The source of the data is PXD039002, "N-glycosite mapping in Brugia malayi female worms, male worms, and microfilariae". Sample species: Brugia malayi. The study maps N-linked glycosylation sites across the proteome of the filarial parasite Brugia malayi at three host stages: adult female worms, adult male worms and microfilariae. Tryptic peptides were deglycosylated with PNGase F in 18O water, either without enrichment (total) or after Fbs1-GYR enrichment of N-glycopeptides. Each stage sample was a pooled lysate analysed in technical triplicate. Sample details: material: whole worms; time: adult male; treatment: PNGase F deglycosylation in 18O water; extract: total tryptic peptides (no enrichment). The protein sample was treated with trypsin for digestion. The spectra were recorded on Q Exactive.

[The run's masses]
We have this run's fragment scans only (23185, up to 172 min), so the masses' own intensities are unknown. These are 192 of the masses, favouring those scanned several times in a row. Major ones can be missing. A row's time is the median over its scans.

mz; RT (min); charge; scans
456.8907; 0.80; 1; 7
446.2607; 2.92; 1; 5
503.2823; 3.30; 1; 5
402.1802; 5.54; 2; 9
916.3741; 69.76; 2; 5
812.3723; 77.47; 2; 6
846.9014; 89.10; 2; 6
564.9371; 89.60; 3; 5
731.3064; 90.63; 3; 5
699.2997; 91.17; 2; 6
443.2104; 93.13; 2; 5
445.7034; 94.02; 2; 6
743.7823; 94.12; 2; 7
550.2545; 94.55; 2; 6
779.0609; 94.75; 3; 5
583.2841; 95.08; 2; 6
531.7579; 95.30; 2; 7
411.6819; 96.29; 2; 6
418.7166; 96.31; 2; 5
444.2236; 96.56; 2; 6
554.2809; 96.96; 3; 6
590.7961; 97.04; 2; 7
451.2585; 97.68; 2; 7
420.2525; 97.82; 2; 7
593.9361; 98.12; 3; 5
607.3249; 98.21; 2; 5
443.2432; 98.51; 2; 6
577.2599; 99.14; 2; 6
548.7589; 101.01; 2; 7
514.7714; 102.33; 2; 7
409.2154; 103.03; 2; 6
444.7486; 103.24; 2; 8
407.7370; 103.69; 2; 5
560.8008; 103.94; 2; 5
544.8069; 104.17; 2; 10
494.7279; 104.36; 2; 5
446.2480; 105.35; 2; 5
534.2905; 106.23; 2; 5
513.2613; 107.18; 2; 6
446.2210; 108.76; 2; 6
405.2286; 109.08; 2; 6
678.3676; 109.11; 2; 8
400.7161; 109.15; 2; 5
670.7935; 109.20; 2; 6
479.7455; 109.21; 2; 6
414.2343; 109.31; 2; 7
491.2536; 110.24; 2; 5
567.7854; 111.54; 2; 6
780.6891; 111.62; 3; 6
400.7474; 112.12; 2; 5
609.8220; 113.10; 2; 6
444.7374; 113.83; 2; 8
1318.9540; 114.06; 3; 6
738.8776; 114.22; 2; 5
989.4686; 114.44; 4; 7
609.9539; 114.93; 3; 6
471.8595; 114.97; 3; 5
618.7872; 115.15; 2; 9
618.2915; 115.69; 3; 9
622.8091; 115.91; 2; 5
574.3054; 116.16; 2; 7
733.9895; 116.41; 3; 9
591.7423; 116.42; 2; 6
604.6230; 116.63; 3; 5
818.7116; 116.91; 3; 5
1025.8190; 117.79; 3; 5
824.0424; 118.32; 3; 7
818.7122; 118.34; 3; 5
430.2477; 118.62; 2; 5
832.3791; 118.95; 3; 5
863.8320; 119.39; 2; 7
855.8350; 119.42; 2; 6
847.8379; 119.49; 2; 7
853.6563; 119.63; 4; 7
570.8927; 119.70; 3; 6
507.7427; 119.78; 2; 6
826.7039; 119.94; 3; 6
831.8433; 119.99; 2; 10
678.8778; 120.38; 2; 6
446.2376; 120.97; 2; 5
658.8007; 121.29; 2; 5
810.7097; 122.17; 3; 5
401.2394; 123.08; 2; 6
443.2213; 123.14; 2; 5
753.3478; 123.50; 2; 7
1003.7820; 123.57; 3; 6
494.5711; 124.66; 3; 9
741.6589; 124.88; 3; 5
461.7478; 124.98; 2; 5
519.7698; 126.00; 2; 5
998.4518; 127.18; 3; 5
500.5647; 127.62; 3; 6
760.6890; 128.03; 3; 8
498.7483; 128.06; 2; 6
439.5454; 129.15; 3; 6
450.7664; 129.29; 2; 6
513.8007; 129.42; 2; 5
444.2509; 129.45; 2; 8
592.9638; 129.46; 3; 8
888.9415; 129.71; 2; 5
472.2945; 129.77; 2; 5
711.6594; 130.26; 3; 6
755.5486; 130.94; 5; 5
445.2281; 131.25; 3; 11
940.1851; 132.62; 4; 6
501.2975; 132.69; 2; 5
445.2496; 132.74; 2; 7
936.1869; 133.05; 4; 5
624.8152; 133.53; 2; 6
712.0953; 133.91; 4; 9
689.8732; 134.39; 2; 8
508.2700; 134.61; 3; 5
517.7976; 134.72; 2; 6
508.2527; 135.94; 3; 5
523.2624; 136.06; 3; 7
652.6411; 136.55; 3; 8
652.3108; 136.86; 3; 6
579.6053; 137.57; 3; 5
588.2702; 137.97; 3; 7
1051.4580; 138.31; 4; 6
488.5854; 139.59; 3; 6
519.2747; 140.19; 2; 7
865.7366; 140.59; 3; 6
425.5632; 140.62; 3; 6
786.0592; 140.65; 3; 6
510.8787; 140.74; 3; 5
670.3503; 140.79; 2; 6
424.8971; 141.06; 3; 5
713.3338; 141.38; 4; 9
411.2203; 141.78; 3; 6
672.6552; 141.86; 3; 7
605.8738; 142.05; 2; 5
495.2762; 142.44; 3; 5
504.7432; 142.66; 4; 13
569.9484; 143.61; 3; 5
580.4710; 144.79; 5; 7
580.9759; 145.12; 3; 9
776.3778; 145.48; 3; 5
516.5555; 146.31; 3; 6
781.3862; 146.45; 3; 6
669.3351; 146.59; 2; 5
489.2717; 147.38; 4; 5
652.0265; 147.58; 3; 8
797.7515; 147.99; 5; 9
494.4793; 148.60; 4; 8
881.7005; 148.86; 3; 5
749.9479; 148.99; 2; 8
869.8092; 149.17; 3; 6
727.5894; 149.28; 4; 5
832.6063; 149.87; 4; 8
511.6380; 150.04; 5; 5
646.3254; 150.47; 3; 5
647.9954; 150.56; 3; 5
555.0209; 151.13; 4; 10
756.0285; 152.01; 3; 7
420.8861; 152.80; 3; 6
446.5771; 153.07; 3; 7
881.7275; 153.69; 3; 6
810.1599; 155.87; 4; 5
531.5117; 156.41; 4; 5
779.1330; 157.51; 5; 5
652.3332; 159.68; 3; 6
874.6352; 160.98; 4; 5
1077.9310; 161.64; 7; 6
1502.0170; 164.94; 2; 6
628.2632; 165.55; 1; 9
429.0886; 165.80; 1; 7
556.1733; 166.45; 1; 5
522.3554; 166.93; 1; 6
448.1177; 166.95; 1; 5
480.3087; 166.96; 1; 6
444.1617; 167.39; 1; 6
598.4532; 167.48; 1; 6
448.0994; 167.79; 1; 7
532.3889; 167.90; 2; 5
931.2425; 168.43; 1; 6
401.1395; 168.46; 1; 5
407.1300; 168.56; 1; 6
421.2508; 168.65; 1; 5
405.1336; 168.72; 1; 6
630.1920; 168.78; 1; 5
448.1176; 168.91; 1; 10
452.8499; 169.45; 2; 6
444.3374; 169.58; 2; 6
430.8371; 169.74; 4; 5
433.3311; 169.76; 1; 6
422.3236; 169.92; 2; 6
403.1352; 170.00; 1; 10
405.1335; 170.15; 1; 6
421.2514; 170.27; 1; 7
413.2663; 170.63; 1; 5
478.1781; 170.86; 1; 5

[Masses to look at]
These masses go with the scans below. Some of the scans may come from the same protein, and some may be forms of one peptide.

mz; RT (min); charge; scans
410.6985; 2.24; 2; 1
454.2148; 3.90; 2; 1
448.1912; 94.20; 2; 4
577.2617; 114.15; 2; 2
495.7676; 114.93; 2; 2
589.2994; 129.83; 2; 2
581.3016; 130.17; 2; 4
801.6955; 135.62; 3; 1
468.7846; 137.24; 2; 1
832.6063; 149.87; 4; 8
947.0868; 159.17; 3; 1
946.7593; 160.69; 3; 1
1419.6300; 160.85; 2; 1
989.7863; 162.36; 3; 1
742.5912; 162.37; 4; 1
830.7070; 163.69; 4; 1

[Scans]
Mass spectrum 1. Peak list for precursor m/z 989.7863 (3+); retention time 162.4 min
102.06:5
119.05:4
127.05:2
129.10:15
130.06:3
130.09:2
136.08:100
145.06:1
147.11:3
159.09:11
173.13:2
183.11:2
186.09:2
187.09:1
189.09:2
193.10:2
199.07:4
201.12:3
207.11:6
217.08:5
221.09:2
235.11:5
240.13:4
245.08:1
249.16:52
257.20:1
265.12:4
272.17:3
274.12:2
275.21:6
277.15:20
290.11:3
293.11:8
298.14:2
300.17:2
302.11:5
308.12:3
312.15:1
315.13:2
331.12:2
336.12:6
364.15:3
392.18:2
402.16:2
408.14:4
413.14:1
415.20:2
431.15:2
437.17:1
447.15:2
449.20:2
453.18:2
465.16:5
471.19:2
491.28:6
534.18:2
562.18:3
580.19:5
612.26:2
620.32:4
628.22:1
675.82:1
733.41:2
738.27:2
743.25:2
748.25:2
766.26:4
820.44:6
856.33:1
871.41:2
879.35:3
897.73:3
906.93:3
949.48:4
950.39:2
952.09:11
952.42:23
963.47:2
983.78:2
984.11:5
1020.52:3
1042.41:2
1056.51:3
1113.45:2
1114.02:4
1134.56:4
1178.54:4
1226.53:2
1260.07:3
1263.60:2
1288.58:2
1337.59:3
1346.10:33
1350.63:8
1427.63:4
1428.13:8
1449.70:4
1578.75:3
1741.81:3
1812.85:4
Possible sequences:
#1 IYN[+0.9840]GYEDWIAYEVSENAESLESEKK 99%
Matched peaks:
ion	m/z
y1 +K	147.11
y2 +K	275.21
y4 +SE	491.28
y5 +E	620.32
y6 +L	733.41
y7 +S	820.44
y8 +E	949.48
y9 +A	1020.52
y10 +N	1134.56
y11 +E	1263.60
y12 +S	1350.63
y12 2+	675.82
y13 +V	1449.70
y14 +E	1578.75
y15 +Y	1741.81
y15 2+	871.41
y16 +A	1812.85
y16 2+	906.93
y17 2+ +I	963.47
y18 2+ +W	1056.51
y19 2+ +D	1114.02
y20 2+ +E	1178.54
y21 2+ +Y	1260.07
y22 2+ +G	1288.58
y23 2+ +N[+0.9840]	1346.10
y23 3+	897.73
y24 2+ +Y	1427.63
y24 3+	952.09
b2 +IY	277.15
b3 +N[+0.9840]	392.18
b4 +G	449.20
b5 +Y	612.26
b7 +ED	856.33
b8 +W	1042.41
b10 +IA	1226.53
y1-H2O	129.10
y1-NH3	130.09
y2-H2O	257.20
y23-NH3 2+	1337.59
a2	249.16
precursor-H2O 3+	983.78
precursor-NH3 3+	984.11
SL-CO internal	173.13
SL-H2O internal	183.11
NA internal	186.09
SE-CO internal	189.09
GY-CO internal	193.10
SE-H2O internal	199.07
SL internal	201.12
AY-CO internal	207.11
SE internal	217.08
GY internal	221.09
AY internal	235.11
ED internal	245.08
YE-CO internal	265.12
WI-CO internal	272.17
DW-CO internal	274.12
YE internal	293.11
WI internal	300.17
DW internal	302.11
ENA internal	315.13
SEN internal	331.12
YN[+0.9840]G internal	336.12
AYE internal	364.15
SENA internal	402.16
YED internal	408.14
EDW-H2O internal	413.14
DWI internal	415.20
EDW internal	431.15
N[+0.9840]GYE internal	465.16
immonium E	102.06
immonium Y	136.08
immonium W	159.09
y24 3+ iso1	952.42
y24 2+ iso1	1428.13

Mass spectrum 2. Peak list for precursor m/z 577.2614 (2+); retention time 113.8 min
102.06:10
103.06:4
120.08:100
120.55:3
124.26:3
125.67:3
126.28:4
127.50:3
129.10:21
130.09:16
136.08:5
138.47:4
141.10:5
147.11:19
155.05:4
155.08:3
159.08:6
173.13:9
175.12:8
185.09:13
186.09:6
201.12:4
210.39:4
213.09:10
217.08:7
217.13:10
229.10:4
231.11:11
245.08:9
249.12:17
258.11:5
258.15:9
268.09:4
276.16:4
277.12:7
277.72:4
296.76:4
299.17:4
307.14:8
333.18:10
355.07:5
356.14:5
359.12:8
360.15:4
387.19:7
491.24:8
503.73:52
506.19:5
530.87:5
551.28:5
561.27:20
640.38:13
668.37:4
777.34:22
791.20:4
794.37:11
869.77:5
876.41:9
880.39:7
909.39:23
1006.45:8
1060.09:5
Possible sequences:
#1 FPDENFQEK 99%
Matched peaks:
ion	m/z
y1 +K	147.11
y2 +E	276.16
y4 +FQ	551.28
y6 +EN	794.37
y7 +D	909.39
y8 +P	1006.45
y8 2+	503.73
b3 +FPD	360.15
y1-H2O	129.10
y1-NH3	130.09
y2-H2O	258.15
y3-NH3	387.19
y6-NH3	777.34
a2	217.13
PD-CO internal	185.09
PD internal	213.09
DE-CO internal	217.08
DE internal	245.08
QE internal	258.11
DEN internal	359.12
DENF internal	506.19
immonium E	102.06
immonium F	120.08

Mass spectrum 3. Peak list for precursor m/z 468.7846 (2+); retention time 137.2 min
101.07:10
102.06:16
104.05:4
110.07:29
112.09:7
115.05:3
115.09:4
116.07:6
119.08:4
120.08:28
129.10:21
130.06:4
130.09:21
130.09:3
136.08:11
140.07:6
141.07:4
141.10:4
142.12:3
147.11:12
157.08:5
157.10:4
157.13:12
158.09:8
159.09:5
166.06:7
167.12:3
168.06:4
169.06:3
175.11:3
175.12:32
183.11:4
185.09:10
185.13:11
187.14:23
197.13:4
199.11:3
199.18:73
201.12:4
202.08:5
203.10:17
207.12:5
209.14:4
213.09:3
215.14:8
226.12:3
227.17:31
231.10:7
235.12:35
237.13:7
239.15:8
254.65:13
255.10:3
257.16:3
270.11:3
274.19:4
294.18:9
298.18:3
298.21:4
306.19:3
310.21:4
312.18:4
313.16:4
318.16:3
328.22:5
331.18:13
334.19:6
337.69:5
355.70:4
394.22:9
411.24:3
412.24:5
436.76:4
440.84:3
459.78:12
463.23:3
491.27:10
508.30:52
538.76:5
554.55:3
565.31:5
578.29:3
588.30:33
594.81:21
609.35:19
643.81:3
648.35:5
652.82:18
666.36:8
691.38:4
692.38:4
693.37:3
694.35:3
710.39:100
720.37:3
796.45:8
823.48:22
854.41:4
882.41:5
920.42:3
Possible sequences:
#1 ILTTPHVR 99%
Matched peaks:
ion	m/z
y1 +R	175.12
y2 +V	274.19
y3 +H	411.24
y4 +P	508.30
y4 2+	254.65
y5 +T	609.35
y6 +T	710.39
y6 2+	355.70
y7 +L	823.48
y7 2+	412.24
b2 +IL	227.17
b3 +T	328.22
y1-NH3	158.09
y2-NH3	257.16
y3-NH3	394.22
y4-NH3	491.27
y6-H2O	692.38
y6-NH3	693.37
b3-H2O	310.21
a2	199.18
precursor-H2O 2+	459.78
TT-CO internal	175.11
TT-H2O internal	185.09
LT-CO internal	187.14
LT-H2O internal	197.13
TP internal	199.11
TT internal	203.10
PH-CO internal	207.12
HV-CO internal	209.14
LT internal	215.14
PH internal	235.12
HV internal	237.13
PHV internal	334.19
immonium H	110.07
immonium R-NH3	112.09

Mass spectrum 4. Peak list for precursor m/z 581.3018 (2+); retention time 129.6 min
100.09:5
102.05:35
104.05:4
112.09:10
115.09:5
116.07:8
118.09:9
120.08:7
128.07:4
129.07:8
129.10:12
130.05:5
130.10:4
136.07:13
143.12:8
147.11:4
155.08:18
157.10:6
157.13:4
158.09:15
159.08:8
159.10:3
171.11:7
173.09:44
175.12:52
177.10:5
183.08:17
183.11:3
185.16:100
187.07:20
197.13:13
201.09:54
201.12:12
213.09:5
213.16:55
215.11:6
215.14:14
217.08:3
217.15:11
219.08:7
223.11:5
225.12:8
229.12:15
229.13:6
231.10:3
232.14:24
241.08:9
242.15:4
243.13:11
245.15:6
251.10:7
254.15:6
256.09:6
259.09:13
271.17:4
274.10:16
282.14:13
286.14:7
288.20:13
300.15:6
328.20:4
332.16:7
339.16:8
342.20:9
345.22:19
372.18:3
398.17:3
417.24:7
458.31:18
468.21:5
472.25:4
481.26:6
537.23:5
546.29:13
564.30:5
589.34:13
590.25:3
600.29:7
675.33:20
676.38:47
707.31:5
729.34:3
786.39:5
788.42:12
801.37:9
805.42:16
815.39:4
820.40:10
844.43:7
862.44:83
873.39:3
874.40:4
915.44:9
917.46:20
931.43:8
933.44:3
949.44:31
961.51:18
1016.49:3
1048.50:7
Possible sequences:
#1 EAVGESMLLGR 99%
Matched peaks:
ion	m/z
y1 +R	175.12
y2 +G	232.14
y3 +L	345.22
y4 +L	458.31
y5 +M	589.34
y6 +S	676.38
y7 +E	805.42
y8 +G	862.44
y9 +V	961.51
y9 2+	481.26
b2 +EA	201.09
b3 +V	300.15
y1-NH3	158.09
y2-NH3	215.11
y3-NH3	328.20
y8-H2O	844.43
y9-H2O 2+	472.25
b2-H2O	183.08
b3-H2O	282.14
b4-H2O	339.16
b5-H2O	468.21
a1	102.05
a2	173.09
VG-CO internal	129.10
AV-CO internal	143.12
VG internal	157.10
GE-CO internal	159.08
AV internal	171.11
GE internal	187.07
ES internal	217.08
SM internal	219.08
GES-H2O internal	256.09
GES internal	274.10
VGE internal	286.14
SML internal	332.16
immonium M	104.05
immonium R-NH3	112.09

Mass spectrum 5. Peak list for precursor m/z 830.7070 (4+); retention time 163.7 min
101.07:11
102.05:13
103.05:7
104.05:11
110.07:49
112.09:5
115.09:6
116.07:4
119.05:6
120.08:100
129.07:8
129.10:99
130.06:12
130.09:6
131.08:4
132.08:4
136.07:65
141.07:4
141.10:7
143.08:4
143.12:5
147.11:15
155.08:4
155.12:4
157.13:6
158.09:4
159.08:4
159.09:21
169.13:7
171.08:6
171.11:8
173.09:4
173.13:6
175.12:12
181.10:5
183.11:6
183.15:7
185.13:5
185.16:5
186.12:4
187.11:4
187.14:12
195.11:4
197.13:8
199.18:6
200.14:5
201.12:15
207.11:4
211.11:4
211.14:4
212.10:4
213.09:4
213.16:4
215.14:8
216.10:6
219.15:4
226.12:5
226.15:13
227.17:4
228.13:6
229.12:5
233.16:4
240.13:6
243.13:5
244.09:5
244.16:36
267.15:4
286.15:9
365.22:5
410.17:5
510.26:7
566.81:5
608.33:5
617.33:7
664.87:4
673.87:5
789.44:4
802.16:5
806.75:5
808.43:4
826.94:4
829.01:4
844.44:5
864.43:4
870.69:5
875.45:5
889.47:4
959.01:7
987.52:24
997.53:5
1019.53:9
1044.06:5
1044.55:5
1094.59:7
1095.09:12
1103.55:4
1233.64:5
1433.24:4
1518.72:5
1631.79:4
Possible sequences:
#1 [+42.0106]-SRPKVFFDITIGGSNAGRIVMELFADIVPK 90%
Matched peaks:
ion	m/z
y1 +K	147.11
y2 +P	244.16
y7	789.44
y18 2+	959.01
y19 2+ +G	987.52
y20 2+ +I	1044.06
y21 2+ +T	1094.59
b2 +[+42.0106]-SR	286.15
b8	1019.53
b8 2+	510.26
b9 2+ +I	566.81
b10 2+ +T	617.33
b11 2+ +I	673.87
b22 3+	806.75
b23 3+ +L	844.44
y1-H2O	129.10
y1-NH3	130.09
y2-H2O	226.15
b10-H2O 2+	608.33
b11-H2O 2+	664.87
a1	102.05
IGG internal	228.13
FFD internal	410.17
immonium M	104.05
immonium R-NH3	112.09
immonium F	120.08
y21 2+ iso1	1095.09

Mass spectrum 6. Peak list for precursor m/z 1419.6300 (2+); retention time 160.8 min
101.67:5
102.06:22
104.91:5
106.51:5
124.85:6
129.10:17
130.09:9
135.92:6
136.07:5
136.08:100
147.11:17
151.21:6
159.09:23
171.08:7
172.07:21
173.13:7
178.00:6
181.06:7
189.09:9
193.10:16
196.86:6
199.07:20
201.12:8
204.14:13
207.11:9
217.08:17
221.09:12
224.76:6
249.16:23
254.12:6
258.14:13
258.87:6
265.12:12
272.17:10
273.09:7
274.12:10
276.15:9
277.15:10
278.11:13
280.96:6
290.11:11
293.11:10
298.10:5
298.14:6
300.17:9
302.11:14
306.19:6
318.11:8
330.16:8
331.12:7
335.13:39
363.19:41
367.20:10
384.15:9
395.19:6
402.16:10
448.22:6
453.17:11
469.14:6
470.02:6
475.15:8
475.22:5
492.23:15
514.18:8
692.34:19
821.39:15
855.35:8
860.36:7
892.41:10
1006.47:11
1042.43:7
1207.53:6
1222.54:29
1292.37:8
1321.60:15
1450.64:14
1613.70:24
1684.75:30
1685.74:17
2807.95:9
Possible sequences:
#1 IYNGYEDWIAYEVSENAESLESEK 99%
Matched peaks:
ion	m/z
y1 +K	147.11
y2 +E	276.15
y3 +S	363.19
y4 +E	492.23
y6 +SL	692.34
y7 +E	821.39
y8 +A	892.41
y9 +N	1006.47
y11 +SE	1222.54
y12 +V	1321.60
y13 +E	1450.64
y14 +Y	1613.70
y15 +A	1684.75
b2 +IY	277.15
b4 +NG	448.22
b7 +YED	855.35
y1-H2O	129.10
y1-NH3	130.09
y2-H2O	258.14
b10-H2O	1207.53
b14-H2O	1685.74
a2	249.16
NG internal	172.07
SL-CO internal	173.13
SE-CO internal	189.09
GY-CO internal	193.10
SE-H2O internal	199.07
SL internal	201.12
SE internal	217.08
GY internal	221.09
YE-CO internal	265.12
WI-CO internal	272.17
DW-CO internal	274.12
YN internal	278.11
YE internal	293.11
WI internal	300.17
DW internal	302.11
ESL internal	330.16
SEN internal	331.12
YNG internal	335.13
SENA internal	402.16
immonium E	102.06
immonium Y	136.08
immonium W	159.09

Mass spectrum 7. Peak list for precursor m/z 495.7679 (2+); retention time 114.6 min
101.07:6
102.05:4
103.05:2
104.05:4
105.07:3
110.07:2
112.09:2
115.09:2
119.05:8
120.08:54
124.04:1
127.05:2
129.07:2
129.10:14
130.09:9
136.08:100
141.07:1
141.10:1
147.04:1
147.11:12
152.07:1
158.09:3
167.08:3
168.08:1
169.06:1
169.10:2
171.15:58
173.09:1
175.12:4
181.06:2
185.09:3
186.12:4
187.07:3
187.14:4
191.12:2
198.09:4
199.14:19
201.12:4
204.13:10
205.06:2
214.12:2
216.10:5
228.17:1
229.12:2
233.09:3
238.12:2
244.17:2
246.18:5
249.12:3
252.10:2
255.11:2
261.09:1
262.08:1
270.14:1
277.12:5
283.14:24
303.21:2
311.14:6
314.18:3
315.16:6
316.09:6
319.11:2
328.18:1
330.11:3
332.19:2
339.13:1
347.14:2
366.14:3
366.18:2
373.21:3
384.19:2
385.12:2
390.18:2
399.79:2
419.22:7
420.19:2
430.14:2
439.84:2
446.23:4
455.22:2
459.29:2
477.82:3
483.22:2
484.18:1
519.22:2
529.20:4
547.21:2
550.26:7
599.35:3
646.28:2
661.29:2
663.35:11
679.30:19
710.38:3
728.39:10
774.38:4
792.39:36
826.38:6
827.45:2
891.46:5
Possible sequences:
#1 VVEGM[+15.9949]NVVK 99%
Matched peaks:
ion	m/z
y1 +K	147.11
y2 +V	246.18
y4 +NV	459.29
y6 +GM[+15.9949]	663.35
y7 +E	792.39
y8 +V	891.46
y8 2+	446.23
b2 +VV	199.14
b3 +E	328.18
b6 +GM[+15.9949]N	646.28
y1-H2O	129.10
y1-NH3	130.09
y2-H2O	228.17
y6-CH4SO	599.35
y7-CH4SO	728.39
y7-H2O	774.38
a2	171.15
GM[+15.9949]N internal	319.11
immonium E	102.05
immonium M	104.05
Likely co-fragmented peptide: YFEMSQGK, 2+, precursor 495.22. Ions: y2 204.13, b2 311.14, y3 332.19, y4 419.22, y5 550.26, y6 679.30, y7 826.38

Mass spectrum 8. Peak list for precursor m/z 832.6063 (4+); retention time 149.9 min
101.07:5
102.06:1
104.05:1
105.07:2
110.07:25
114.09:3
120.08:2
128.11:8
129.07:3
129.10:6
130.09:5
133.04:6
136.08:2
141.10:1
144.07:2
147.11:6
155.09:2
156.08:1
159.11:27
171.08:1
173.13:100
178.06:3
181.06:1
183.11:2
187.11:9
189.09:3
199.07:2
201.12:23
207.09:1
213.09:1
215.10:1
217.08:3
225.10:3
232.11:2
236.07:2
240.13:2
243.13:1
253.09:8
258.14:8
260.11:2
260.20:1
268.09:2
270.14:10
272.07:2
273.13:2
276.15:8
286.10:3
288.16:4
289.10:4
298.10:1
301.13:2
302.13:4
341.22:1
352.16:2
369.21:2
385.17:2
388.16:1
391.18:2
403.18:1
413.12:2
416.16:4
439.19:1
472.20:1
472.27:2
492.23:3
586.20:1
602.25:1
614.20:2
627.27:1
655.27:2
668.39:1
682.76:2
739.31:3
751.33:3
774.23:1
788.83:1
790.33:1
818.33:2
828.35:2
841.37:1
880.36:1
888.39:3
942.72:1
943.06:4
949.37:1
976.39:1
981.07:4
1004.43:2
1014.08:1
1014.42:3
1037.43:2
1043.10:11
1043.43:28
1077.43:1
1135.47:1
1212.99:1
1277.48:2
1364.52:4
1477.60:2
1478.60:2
Possible sequences:
#1 SISVDTSVDHYMQC[+57.0215]QVLSNC[+57.0215]DHC[+57.0215]VTDEK 99%
Matched peaks:
ion	m/z
y1 +K	147.11
y2 +E	276.15
y3 +D	391.18
y4 +T	492.23
y6 +C[+57.0215]V	751.33
y7 +H	888.39
y10 +NC[+57.0215]D	1277.48
y11 +S	1364.52
y11 2+	682.76
y12 +L	1477.60
y12 2+	739.31
y13 2+ +V	788.83
y23 3+	942.72
y24 3+ +D	981.07
y25 3+ +V	1014.08
y26 3+ +S	1043.10
b2 +SI	201.12
b3 +S	288.16
y1-H2O	129.10
y1-NH3	130.09
y2-H2O	258.14
b2-H2O	183.11
b3-H2O	270.14
b4-H2O	369.21
a2	173.13
precursor-NH3 4+	828.35
SV-CO internal	159.11
TS-H2O internal	171.08
SV internal	187.11
TS internal	189.09
DT-H2O internal	199.07
VD internal	215.10
DT internal	217.08
DH-CO internal	225.10
MQ-CO internal	232.11
DH internal	253.09
MQ internal	260.11
HY-CO internal	273.13
QC[+57.0215] internal	289.10
HC[+57.0215] internal	298.10
HY internal	301.13
SVD internal	302.13
QVL internal	341.22
VDH internal	352.16
C[+57.0215]QV internal	388.16
SVDT internal	403.18
C[+57.0215]DH internal	413.12
DHY internal	416.16
SVDH internal	439.19
immonium Q	101.07
immonium E	102.06
immonium M	104.05
immonium H	110.07
immonium C(cam)	133.04
immonium Y	136.08
y23 3+ iso1	943.06
y25 3+ iso1	1014.42
y26 3+ iso1	1043.43
y12 iso1	1478.60

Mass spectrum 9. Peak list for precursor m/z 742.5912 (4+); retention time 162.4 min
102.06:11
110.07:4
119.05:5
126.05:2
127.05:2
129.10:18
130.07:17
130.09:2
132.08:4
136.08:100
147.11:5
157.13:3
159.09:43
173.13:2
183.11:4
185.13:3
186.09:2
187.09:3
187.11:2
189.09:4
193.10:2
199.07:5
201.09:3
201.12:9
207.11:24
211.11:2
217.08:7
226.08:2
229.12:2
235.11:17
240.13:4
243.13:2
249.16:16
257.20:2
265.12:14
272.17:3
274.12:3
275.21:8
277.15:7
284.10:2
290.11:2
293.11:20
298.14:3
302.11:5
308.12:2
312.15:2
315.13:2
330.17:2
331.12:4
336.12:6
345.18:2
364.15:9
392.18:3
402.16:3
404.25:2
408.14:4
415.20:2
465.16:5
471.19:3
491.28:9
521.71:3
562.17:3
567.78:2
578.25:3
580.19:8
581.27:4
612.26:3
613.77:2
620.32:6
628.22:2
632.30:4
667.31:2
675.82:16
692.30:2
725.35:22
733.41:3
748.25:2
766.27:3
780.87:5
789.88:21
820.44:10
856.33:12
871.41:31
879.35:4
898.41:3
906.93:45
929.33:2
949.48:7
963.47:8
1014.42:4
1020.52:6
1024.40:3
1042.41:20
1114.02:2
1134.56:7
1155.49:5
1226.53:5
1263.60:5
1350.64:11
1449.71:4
The same neutral mass as scan 1, at another charge and at about the same time. The peaks in common include scan 1's y11, y12, y12 2+, y13, y15 2+, y16 2+, y17 2+ and y19 2+.
Possible sequences:
#1 IYN[+0.9840]GYEDWIAYEVSENAESLESEKK 98%
Matched peaks:
ion	m/z
y1 +K	147.11
y2 +K	275.21
y3 +E	404.25
y4 +S	491.28
y5 +E	620.32
y6 +L	733.41
y7 +S	820.44
y8 +E	949.48
y9 +A	1020.52
y10 +N	1134.56
y10 2+	567.78
y11 +E	1263.60
y11 2+	632.30
y12 +S	1350.64
y12 2+	675.82
y13 +V	1449.71
y13 2+	725.35
y14 2+ +E	789.88
y15 2+ +Y	871.41
y15 3+	581.27
y16 2+ +A	906.93
y17 2+ +I	963.47
y19 2+ +DW	1114.02
b2 +IY	277.15
b3 +N[+0.9840]	392.18
b5 +GY	612.26
b7 +ED	856.33
b8 +W	1042.41
b9 +I	1155.49
b10 +A	1226.53
y1-H2O	129.10
y1-NH3	130.09
y2-H2O	257.20
y12-NH3 2+	667.31
y14-H2O 2+	780.87
y16-NH3 2+	898.41
b8-H2O	1024.40
a2	249.16
a8	1014.42
IA-CO internal	157.13
SL-CO internal	173.13
SL-H2O internal	183.11
IA internal	185.13
NA internal	186.09
VS internal	187.11
SE-CO internal	189.09
SE-H2O internal	199.07
AE internal	201.09
SL internal	201.12
AY-CO internal	207.11
EV-H2O internal	211.11
SE internal	217.08
EV internal	229.12
AY internal	235.11
LE internal	243.13
YE-CO internal	265.12
DW-CO internal	274.12
YE internal	293.11
DW internal	302.11
ESL-H2O internal	312.15
ENA internal	315.13
ESL internal	330.17
SEN internal	331.12
YN[+0.9840]G internal	336.12
SEK internal	345.18
AYE internal	364.15
SENA internal	402.16
YED internal	408.14
DWI internal	415.20
N[+0.9840]GYE internal	465.16
immonium E	102.06
immonium Y	136.08
immonium W	159.09

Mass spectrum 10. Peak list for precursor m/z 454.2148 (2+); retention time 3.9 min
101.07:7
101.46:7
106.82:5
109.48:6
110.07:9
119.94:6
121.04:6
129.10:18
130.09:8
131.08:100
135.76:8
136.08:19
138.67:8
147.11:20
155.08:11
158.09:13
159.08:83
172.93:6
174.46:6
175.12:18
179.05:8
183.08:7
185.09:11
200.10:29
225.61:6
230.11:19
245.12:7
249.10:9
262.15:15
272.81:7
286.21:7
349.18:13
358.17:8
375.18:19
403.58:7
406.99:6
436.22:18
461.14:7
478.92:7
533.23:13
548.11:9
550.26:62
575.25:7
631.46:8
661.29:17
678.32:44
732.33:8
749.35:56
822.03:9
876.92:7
Possible sequences:
#1 SAAQNSSSR 99%
Matched peaks:
ion	m/z
y1 +R	175.12
y2 +S	262.15
y3 +S	349.18
y4 +S	436.22
y5 +N	550.26
y6 +Q	678.32
y7 +A	749.35
y7 2+	375.18
b2 +SA	159.08
b3 +A	230.11
b4 +Q	358.17
y1-NH3	158.09
y2-NH3	245.12
y5-NH3	533.23
y6-NH3	661.29
y7-NH3	732.33
a2	131.08
AQ internal	200.10
immonium Q	101.07

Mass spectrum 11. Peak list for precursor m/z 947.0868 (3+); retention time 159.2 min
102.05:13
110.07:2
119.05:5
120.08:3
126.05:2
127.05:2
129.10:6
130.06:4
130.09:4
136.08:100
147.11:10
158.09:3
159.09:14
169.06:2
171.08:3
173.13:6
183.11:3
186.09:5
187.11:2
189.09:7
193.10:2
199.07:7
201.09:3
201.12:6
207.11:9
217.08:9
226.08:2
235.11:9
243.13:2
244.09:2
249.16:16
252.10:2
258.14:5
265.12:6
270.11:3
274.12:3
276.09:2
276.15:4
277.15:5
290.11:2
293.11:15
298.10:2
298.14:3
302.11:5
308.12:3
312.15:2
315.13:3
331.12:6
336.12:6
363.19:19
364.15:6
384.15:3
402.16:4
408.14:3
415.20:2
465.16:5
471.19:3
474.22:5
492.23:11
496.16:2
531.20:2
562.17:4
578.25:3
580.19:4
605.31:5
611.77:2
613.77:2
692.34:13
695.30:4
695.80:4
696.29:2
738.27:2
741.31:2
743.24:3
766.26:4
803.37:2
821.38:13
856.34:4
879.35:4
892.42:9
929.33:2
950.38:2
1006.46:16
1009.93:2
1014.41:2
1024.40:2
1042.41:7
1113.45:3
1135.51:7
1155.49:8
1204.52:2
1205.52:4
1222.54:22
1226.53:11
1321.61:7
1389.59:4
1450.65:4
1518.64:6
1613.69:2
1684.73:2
Compared with scan 6, the neutral mass is about 0.99 Da heavier. Shared peaks include scan 6's y4, y6, y7, y8, y9, y11, y12 and y13. Shifted by that mass: scan 6's b7 to 856.34.
Possible sequences:
#1 IYN[+0.9840]GYEDWIAYEVSENAESLESEK 95%
Matched peaks:
ion	m/z
y1 +K	147.11
y2 +E	276.15
y3 +S	363.19
y4 +E	492.23
y5 +L	605.31
y6 +S	692.34
y7 +E	821.38
y8 +A	892.42
y9 +N	1006.46
y10 +E	1135.51
y11 +S	1222.54
y11 2+	611.77
y12 +V	1321.61
y13 +E	1450.65
b2 +IY	277.15
b6	741.31
b7 +D	856.34
b8 +W	1042.41
b9 +I	1155.49
b10 +A	1226.53
b11 +Y	1389.59
b12 +E	1518.64
y1-H2O	129.10
y1-NH3	130.09
y2-H2O	258.14
y4-H2O	474.22
y7-H2O	803.37
y11-H2O	1204.52
y11-NH3	1205.52
b8-H2O	1024.40
a2	249.16
a8	1014.41
NA-CO internal	158.09
SL-CO internal	173.13
SL-H2O internal	183.11
NA internal	186.09
VS internal	187.11
SE-CO internal	189.09
SE-H2O internal	199.07
AE internal	201.09
SL internal	201.12
AY-CO internal	207.11
SE internal	217.08
EN-H2O internal	226.08
AY internal	235.11
LE internal	243.13
EN internal	244.09
YE-CO internal	265.12
DW-CO internal	274.12
YE internal	293.11
DW internal	302.11
ENA internal	315.13
SEN internal	331.12
YN[+0.9840]G internal	336.12
AYE internal	364.15
SENA internal	402.16
YED internal	408.14
DWI internal	415.20
N[+0.9840]GYE internal	465.16
immonium E	102.05
immonium Y	136.08
immonium W	159.09

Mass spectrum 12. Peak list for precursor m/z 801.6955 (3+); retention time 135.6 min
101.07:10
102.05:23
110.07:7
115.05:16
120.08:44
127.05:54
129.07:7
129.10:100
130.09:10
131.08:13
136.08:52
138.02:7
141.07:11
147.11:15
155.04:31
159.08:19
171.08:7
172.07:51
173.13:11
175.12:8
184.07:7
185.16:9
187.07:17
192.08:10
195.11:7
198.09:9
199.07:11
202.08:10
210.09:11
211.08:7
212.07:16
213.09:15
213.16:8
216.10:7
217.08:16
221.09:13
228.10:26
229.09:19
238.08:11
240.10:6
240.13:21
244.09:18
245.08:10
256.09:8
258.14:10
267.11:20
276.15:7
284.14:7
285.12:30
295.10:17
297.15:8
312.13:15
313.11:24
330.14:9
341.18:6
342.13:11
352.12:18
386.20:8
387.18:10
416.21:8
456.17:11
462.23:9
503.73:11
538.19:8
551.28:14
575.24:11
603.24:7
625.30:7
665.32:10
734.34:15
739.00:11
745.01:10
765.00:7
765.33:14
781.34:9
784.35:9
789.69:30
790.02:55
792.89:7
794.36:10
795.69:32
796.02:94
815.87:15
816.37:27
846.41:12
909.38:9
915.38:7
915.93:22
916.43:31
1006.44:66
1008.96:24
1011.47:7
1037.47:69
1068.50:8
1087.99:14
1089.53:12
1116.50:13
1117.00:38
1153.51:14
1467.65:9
Against scan 2, the neutral mass is about 1249.56 Da heavier. Shared peaks include that scan's y1, y2, y4, y6, y7, y8 and y8 2+.
Possible sequences:
#1 GNGTGGESIYGEKFPDENFQEK 99%
Matched peaks:
ion	m/z
y1 +K	147.11
y2 +E	276.15
y4 +FQ	551.28
y5 +N	665.32
y6 +E	794.36
y7 +D	909.38
y8 +P	1006.44
y8 2+	503.73
y9 +F	1153.51
y12 2+ +GEK	734.34
y13 2+ +Y	815.87
y15 2+ +SI	915.93
y17 2+ +GE	1008.96
y18 2+ +G	1037.47
y19 2+ +T	1087.99
y20 2+ +G	1116.50
b2 +GN	172.07
b3 +G	229.09
b4 +T	330.14
y1-H2O	129.10
y1-NH3	130.09
y2-H2O	258.14
y3-H2O	386.20
y3-NH3	387.18
b2-NH3	155.04
b3-H2O	211.08
b3-NH3	212.07
b4-H2O	312.13
b4-NH3	313.11
precursor-H2O 3+	795.69
precursor-NH3 3+	796.02
GG internal	115.05
GT-CO internal	131.08
GT-H2O internal	141.07
GT internal	159.08
GE internal	187.07
GTG-H2O internal	198.09
ES-H2O internal	199.07
PD internal	213.09
GTG internal	216.10
ES internal	217.08
YG internal	221.09
EN internal	244.09
DE internal	245.08
PDE internal	342.13
PDEN internal	456.17
GEKF internal	462.23
PDENF internal	603.24
immonium Q	101.07
immonium E	102.05
immonium F	120.08
immonium Y	136.08
y13 2+ iso1	816.37
y15 2+ iso1	916.43

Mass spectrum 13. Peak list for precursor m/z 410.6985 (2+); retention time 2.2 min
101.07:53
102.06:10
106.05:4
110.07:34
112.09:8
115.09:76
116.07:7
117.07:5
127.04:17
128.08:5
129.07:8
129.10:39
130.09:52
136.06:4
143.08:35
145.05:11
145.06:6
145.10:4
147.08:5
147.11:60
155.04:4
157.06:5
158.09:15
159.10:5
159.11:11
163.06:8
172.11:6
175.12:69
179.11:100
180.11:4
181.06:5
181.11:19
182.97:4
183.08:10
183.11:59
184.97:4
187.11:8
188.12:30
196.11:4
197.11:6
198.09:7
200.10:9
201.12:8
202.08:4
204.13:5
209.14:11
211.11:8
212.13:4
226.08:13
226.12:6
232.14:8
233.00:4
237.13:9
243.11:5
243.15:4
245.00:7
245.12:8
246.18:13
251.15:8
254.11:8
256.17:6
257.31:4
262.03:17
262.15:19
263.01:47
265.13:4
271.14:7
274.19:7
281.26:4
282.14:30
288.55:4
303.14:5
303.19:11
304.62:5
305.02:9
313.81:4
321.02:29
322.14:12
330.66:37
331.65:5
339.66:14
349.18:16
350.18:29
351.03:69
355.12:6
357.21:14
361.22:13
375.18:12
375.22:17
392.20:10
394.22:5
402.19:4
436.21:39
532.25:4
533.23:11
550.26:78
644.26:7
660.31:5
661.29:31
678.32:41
Relative to scan 10, the neutral mass is about 87.03 Da lighter. Shared peaks include that scan's y1, y2, y3, y4, y5, y6 and y7 2+. Shifted by that mass: scan 10's b3 to 143.08 (b2 here), b4 to 271.14 (b3 here).
Possible sequences:
#1 AAQNSSSR 99%
Matched peaks:
ion	m/z
y1 +R	175.12
y2 +S	262.15
y3 +S	349.18
y4 +S	436.21
y5 +N	550.26
y6 +Q	678.32
y6 2+	339.66
y7 2+ +A	375.18
b2 +AA	143.08
b3 +Q	271.14
y1-NH3	158.09
y2-NH3	245.12
y5-H2O	532.25
y5-NH3	533.23
y6-H2O	660.31
y6-NH3	661.29
y6-H2O 2+	330.66
b3-NH3	254.11
a2	115.09
a3	243.15
precursor-NH3 2+	402.19
immonium Q	101.07
immonium R-NH3	112.09

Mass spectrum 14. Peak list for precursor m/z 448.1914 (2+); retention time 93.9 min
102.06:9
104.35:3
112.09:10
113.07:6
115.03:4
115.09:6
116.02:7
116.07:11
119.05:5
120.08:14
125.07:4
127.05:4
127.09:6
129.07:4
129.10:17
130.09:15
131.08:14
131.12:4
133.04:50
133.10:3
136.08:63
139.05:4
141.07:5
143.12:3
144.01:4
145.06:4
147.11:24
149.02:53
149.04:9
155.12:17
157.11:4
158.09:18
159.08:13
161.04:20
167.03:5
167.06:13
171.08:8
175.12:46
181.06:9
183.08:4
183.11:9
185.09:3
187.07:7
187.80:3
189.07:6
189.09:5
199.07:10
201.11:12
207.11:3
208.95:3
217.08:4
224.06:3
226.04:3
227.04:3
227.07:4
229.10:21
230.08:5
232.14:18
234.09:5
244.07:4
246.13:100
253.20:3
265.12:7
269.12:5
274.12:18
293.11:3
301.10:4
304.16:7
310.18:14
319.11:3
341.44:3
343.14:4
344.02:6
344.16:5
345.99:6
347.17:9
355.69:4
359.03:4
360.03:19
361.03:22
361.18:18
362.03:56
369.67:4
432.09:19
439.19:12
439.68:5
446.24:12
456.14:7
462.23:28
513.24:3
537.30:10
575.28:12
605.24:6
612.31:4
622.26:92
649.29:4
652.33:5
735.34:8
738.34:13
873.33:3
Possible sequences:
#1 C[+57.0215]LC[+57.0215]TGER 99%
Matched peaks:
ion	m/z
y1 +R	175.12
y2 +E	304.16
y3 +G	361.18
y4 +T	462.23
y5 +C[+57.0215]	622.26
y6 +L	735.34
b2 +C[+57.0215]L	274.12
y1-H2O	157.11
y1-NH3	158.09
y3-NH3	344.16
y5-NH3	605.24
a1	133.04
a2	246.13
precursor-H2O 2+	439.19
precursor-NH3 2+	439.68
C[+57.0215]TG-H2O internal	301.10
C[+57.0215]TG internal	319.11
immonium E	102.06
immonium R-NH3	112.09

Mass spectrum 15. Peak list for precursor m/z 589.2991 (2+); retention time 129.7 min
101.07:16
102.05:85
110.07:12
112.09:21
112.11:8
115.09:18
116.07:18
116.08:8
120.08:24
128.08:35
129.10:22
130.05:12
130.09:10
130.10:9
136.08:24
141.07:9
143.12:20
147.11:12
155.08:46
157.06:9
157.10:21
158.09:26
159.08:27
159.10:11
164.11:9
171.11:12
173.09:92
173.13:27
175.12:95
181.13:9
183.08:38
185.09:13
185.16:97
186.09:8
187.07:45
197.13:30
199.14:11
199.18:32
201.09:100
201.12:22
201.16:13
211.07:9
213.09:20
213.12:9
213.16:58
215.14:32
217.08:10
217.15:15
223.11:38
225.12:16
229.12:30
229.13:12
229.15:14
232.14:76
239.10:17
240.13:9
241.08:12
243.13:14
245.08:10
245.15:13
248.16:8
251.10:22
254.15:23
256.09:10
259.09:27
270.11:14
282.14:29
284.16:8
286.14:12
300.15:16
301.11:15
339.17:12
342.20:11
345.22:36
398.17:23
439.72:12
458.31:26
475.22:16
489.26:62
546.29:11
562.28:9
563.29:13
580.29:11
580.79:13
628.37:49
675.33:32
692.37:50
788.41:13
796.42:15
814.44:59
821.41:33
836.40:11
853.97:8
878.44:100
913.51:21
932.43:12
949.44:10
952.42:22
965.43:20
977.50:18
Against scan 4, the neutral mass is about 15.99 Da heavier. The peaks in common include scan 4's b2, b3, y1, y2, y3 and y4. Shifted by that mass, divided by the ion's charge: scan 4's y6 to 692.37, y7 to 821.41, y8 to 878.44, y9 to 977.50, y9 2+ to 489.26.
Possible sequences:
#1 EAVGESM[+15.9949]LLGR 99%
Matched peaks:
ion	m/z
y1 +R	175.12
y2 +G	232.14
y3 +L	345.22
y4 +L	458.31
y6 +SM[+15.9949]	692.37
y7 +E	821.41
y8 +G	878.44
y8 2+	439.72
y9 +V	977.50
y9 2+	489.26
b2 +EA	201.09
b3 +V	300.15
y1-NH3	158.09
y6-CH4SO	628.37
y8-CH4SO	814.44
y9-CH4SO	913.51
b2-H2O	183.08
b3-H2O	282.14
b4-H2O	339.17
a1	102.05
a2	173.09
precursor-H2O 2+	580.29
VGE internal	286.14
immonium R-NH3	112.09
precursor-H2O 2+ iso1	580.79

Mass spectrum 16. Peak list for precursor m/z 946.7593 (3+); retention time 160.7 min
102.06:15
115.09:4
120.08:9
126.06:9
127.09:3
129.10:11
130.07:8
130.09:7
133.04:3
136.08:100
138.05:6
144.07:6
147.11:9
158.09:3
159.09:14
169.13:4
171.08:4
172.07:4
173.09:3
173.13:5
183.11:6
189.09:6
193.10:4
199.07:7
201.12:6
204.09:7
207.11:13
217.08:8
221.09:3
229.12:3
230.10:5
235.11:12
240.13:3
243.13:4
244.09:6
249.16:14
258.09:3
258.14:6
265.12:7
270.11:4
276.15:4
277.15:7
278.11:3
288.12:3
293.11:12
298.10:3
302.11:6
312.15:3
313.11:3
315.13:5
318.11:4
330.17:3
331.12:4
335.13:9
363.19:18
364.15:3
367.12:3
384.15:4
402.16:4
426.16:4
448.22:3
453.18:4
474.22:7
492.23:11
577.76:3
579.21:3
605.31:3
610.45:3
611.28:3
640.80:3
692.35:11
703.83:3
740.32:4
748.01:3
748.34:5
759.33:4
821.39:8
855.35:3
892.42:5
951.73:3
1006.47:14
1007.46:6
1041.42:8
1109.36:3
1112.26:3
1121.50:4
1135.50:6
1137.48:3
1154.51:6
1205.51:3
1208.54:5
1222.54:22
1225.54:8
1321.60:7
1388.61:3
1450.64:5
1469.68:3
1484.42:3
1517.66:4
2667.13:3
The same neutral mass as scan 6, in a different charge state and at about the same time. The peaks in common include scan 6's y4, y6, y7, y8, y9, y11, y12 and y13.
Possible sequences:
#1 IYNGYEDWIAYEVSENAESLESEK 99%
Matched peaks:
ion	m/z
y1 +K	147.11
y2 +E	276.15
y3 +S	363.19
y4 +E	492.23
y5 +L	605.31
y6 +S	692.35
y7 +E	821.39
y8 +A	892.42
y9 +N	1006.47
y10 +E	1135.50
y11 +S	1222.54
y12 +V	1321.60
y13 +E	1450.64
b2 +IY	277.15
b4 +NG	448.22
b5 +Y	611.28
b6 +E	740.32
b7 +D	855.35
b8 +W	1041.42
b9 +I	1154.51
b10 +A	1225.54
b11 +Y	1388.61
b12 +E	1517.66
y1-H2O	129.10
y1-NH3	130.09
y2-H2O	258.14
y3-H2O 2+	173.09
y4-H2O	474.22
y11-NH3	1205.51
b9-NH3	1137.48
a2	249.16
NG internal	172.07
SL-CO internal	173.13
SL-H2O internal	183.11
SE-CO internal	189.09
GY-CO internal	193.10
SE-H2O internal	199.07
SL internal	201.12
AY-CO internal	207.11
SE internal	217.08
GY internal	221.09
EV internal	229.12
AY internal	235.11
LE internal	243.13
EN internal	244.09
YE-CO internal	265.12
AES-H2O internal	270.11
YN internal	278.11
AES internal	288.12
YE internal	293.11
DW internal	302.11
ESL-H2O internal	312.15
SEN-H2O internal	313.11
ENA internal	315.13
ESL internal	330.17
SEN internal	331.12
YNG internal	335.13
AYE internal	364.15
SENA internal	402.16
immonium E	102.06
immonium Y	136.08
immonium W	159.09

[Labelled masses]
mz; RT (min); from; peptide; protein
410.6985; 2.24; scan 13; AAQNSSSR; Bm5053 (A0A0H5SEQ6)
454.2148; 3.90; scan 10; SAAQNSSSR; Bm5053 (A0A0H5SEQ6)
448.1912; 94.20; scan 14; C[+57.0215]LC[+57.0215]TGER; Peptidyl-prolyl cis-trans isomerase (A0A0J9XUF2)
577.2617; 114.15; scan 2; FPDENFQEK; Peptidyl-prolyl cis-trans isomerase (A0A0J9XUF2)
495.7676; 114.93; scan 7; VVEGM[+15.9949]NVVK; Peptidyl-prolyl cis-trans isomerase (A0A0J9XUF2)
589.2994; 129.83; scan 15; EAVGESM[+15.9949]LLGR; Bm5053 (A0A0H5SEQ6)
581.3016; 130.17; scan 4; EAVGESMLLGR; Bm5053 (A0A0H5SEQ6)
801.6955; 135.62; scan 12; GNGTGGESIYGEKFPDENFQEK; Peptidyl-prolyl cis-trans isomerase (A0A0J9XUF2)
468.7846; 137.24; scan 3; ILTTPHVR; Bm5053 (A0A0H5SEQ6)
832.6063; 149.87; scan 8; SISVDTSVDHYMQC[+57.0215]QVLSNC[+57.0215]DHC[+57.0215]VTDEK; Bm5053 (A0A0H5SEQ6)
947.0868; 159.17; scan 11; IYN[+0.9840]GYEDWIAYEVSENAESLESEK; Bm5053 (A0A0H5SEQ6)
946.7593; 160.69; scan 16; IYNGYEDWIAYEVSENAESLESEK; Bm5053 (A0A0H5SEQ6)
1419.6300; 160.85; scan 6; IYNGYEDWIAYEVSENAESLESEK; Bm5053 (A0A0H5SEQ6)
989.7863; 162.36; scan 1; IYN[+0.9840]GYEDWIAYEVSENAESLESEKK; Bm5053 (A0A0H5SEQ6)
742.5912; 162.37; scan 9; IYN[+0.9840]GYEDWIAYEVSENAESLESEKK; Bm5053 (A0A0H5SEQ6)
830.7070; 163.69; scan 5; [+42.0106]-SRPKVFFDITIGGSNAGRIVMELFADIVPK; Peptidyl-prolyl cis-trans isomerase (A0A0J9XUF2)

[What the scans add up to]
- Scans 1, 3, 4, 6, 8, 9, 10, 11, 13, 15 and 16: 7 peptides of Bm5053 (Bm5053, A0A0H5SEQ6). These scans cover residues 9-17, 235-259, 262-280 and 384-411 of its 602 residues.
- Scans 2, 5, 7, 12 and 14: 5 peptides of Peptidyl-prolyl cis-trans isomerase (Bm1_55850, A0A0J9XUF2). These scans cover residues 2-31, 38-44, 77-98 and 139-147 of its 171 residues.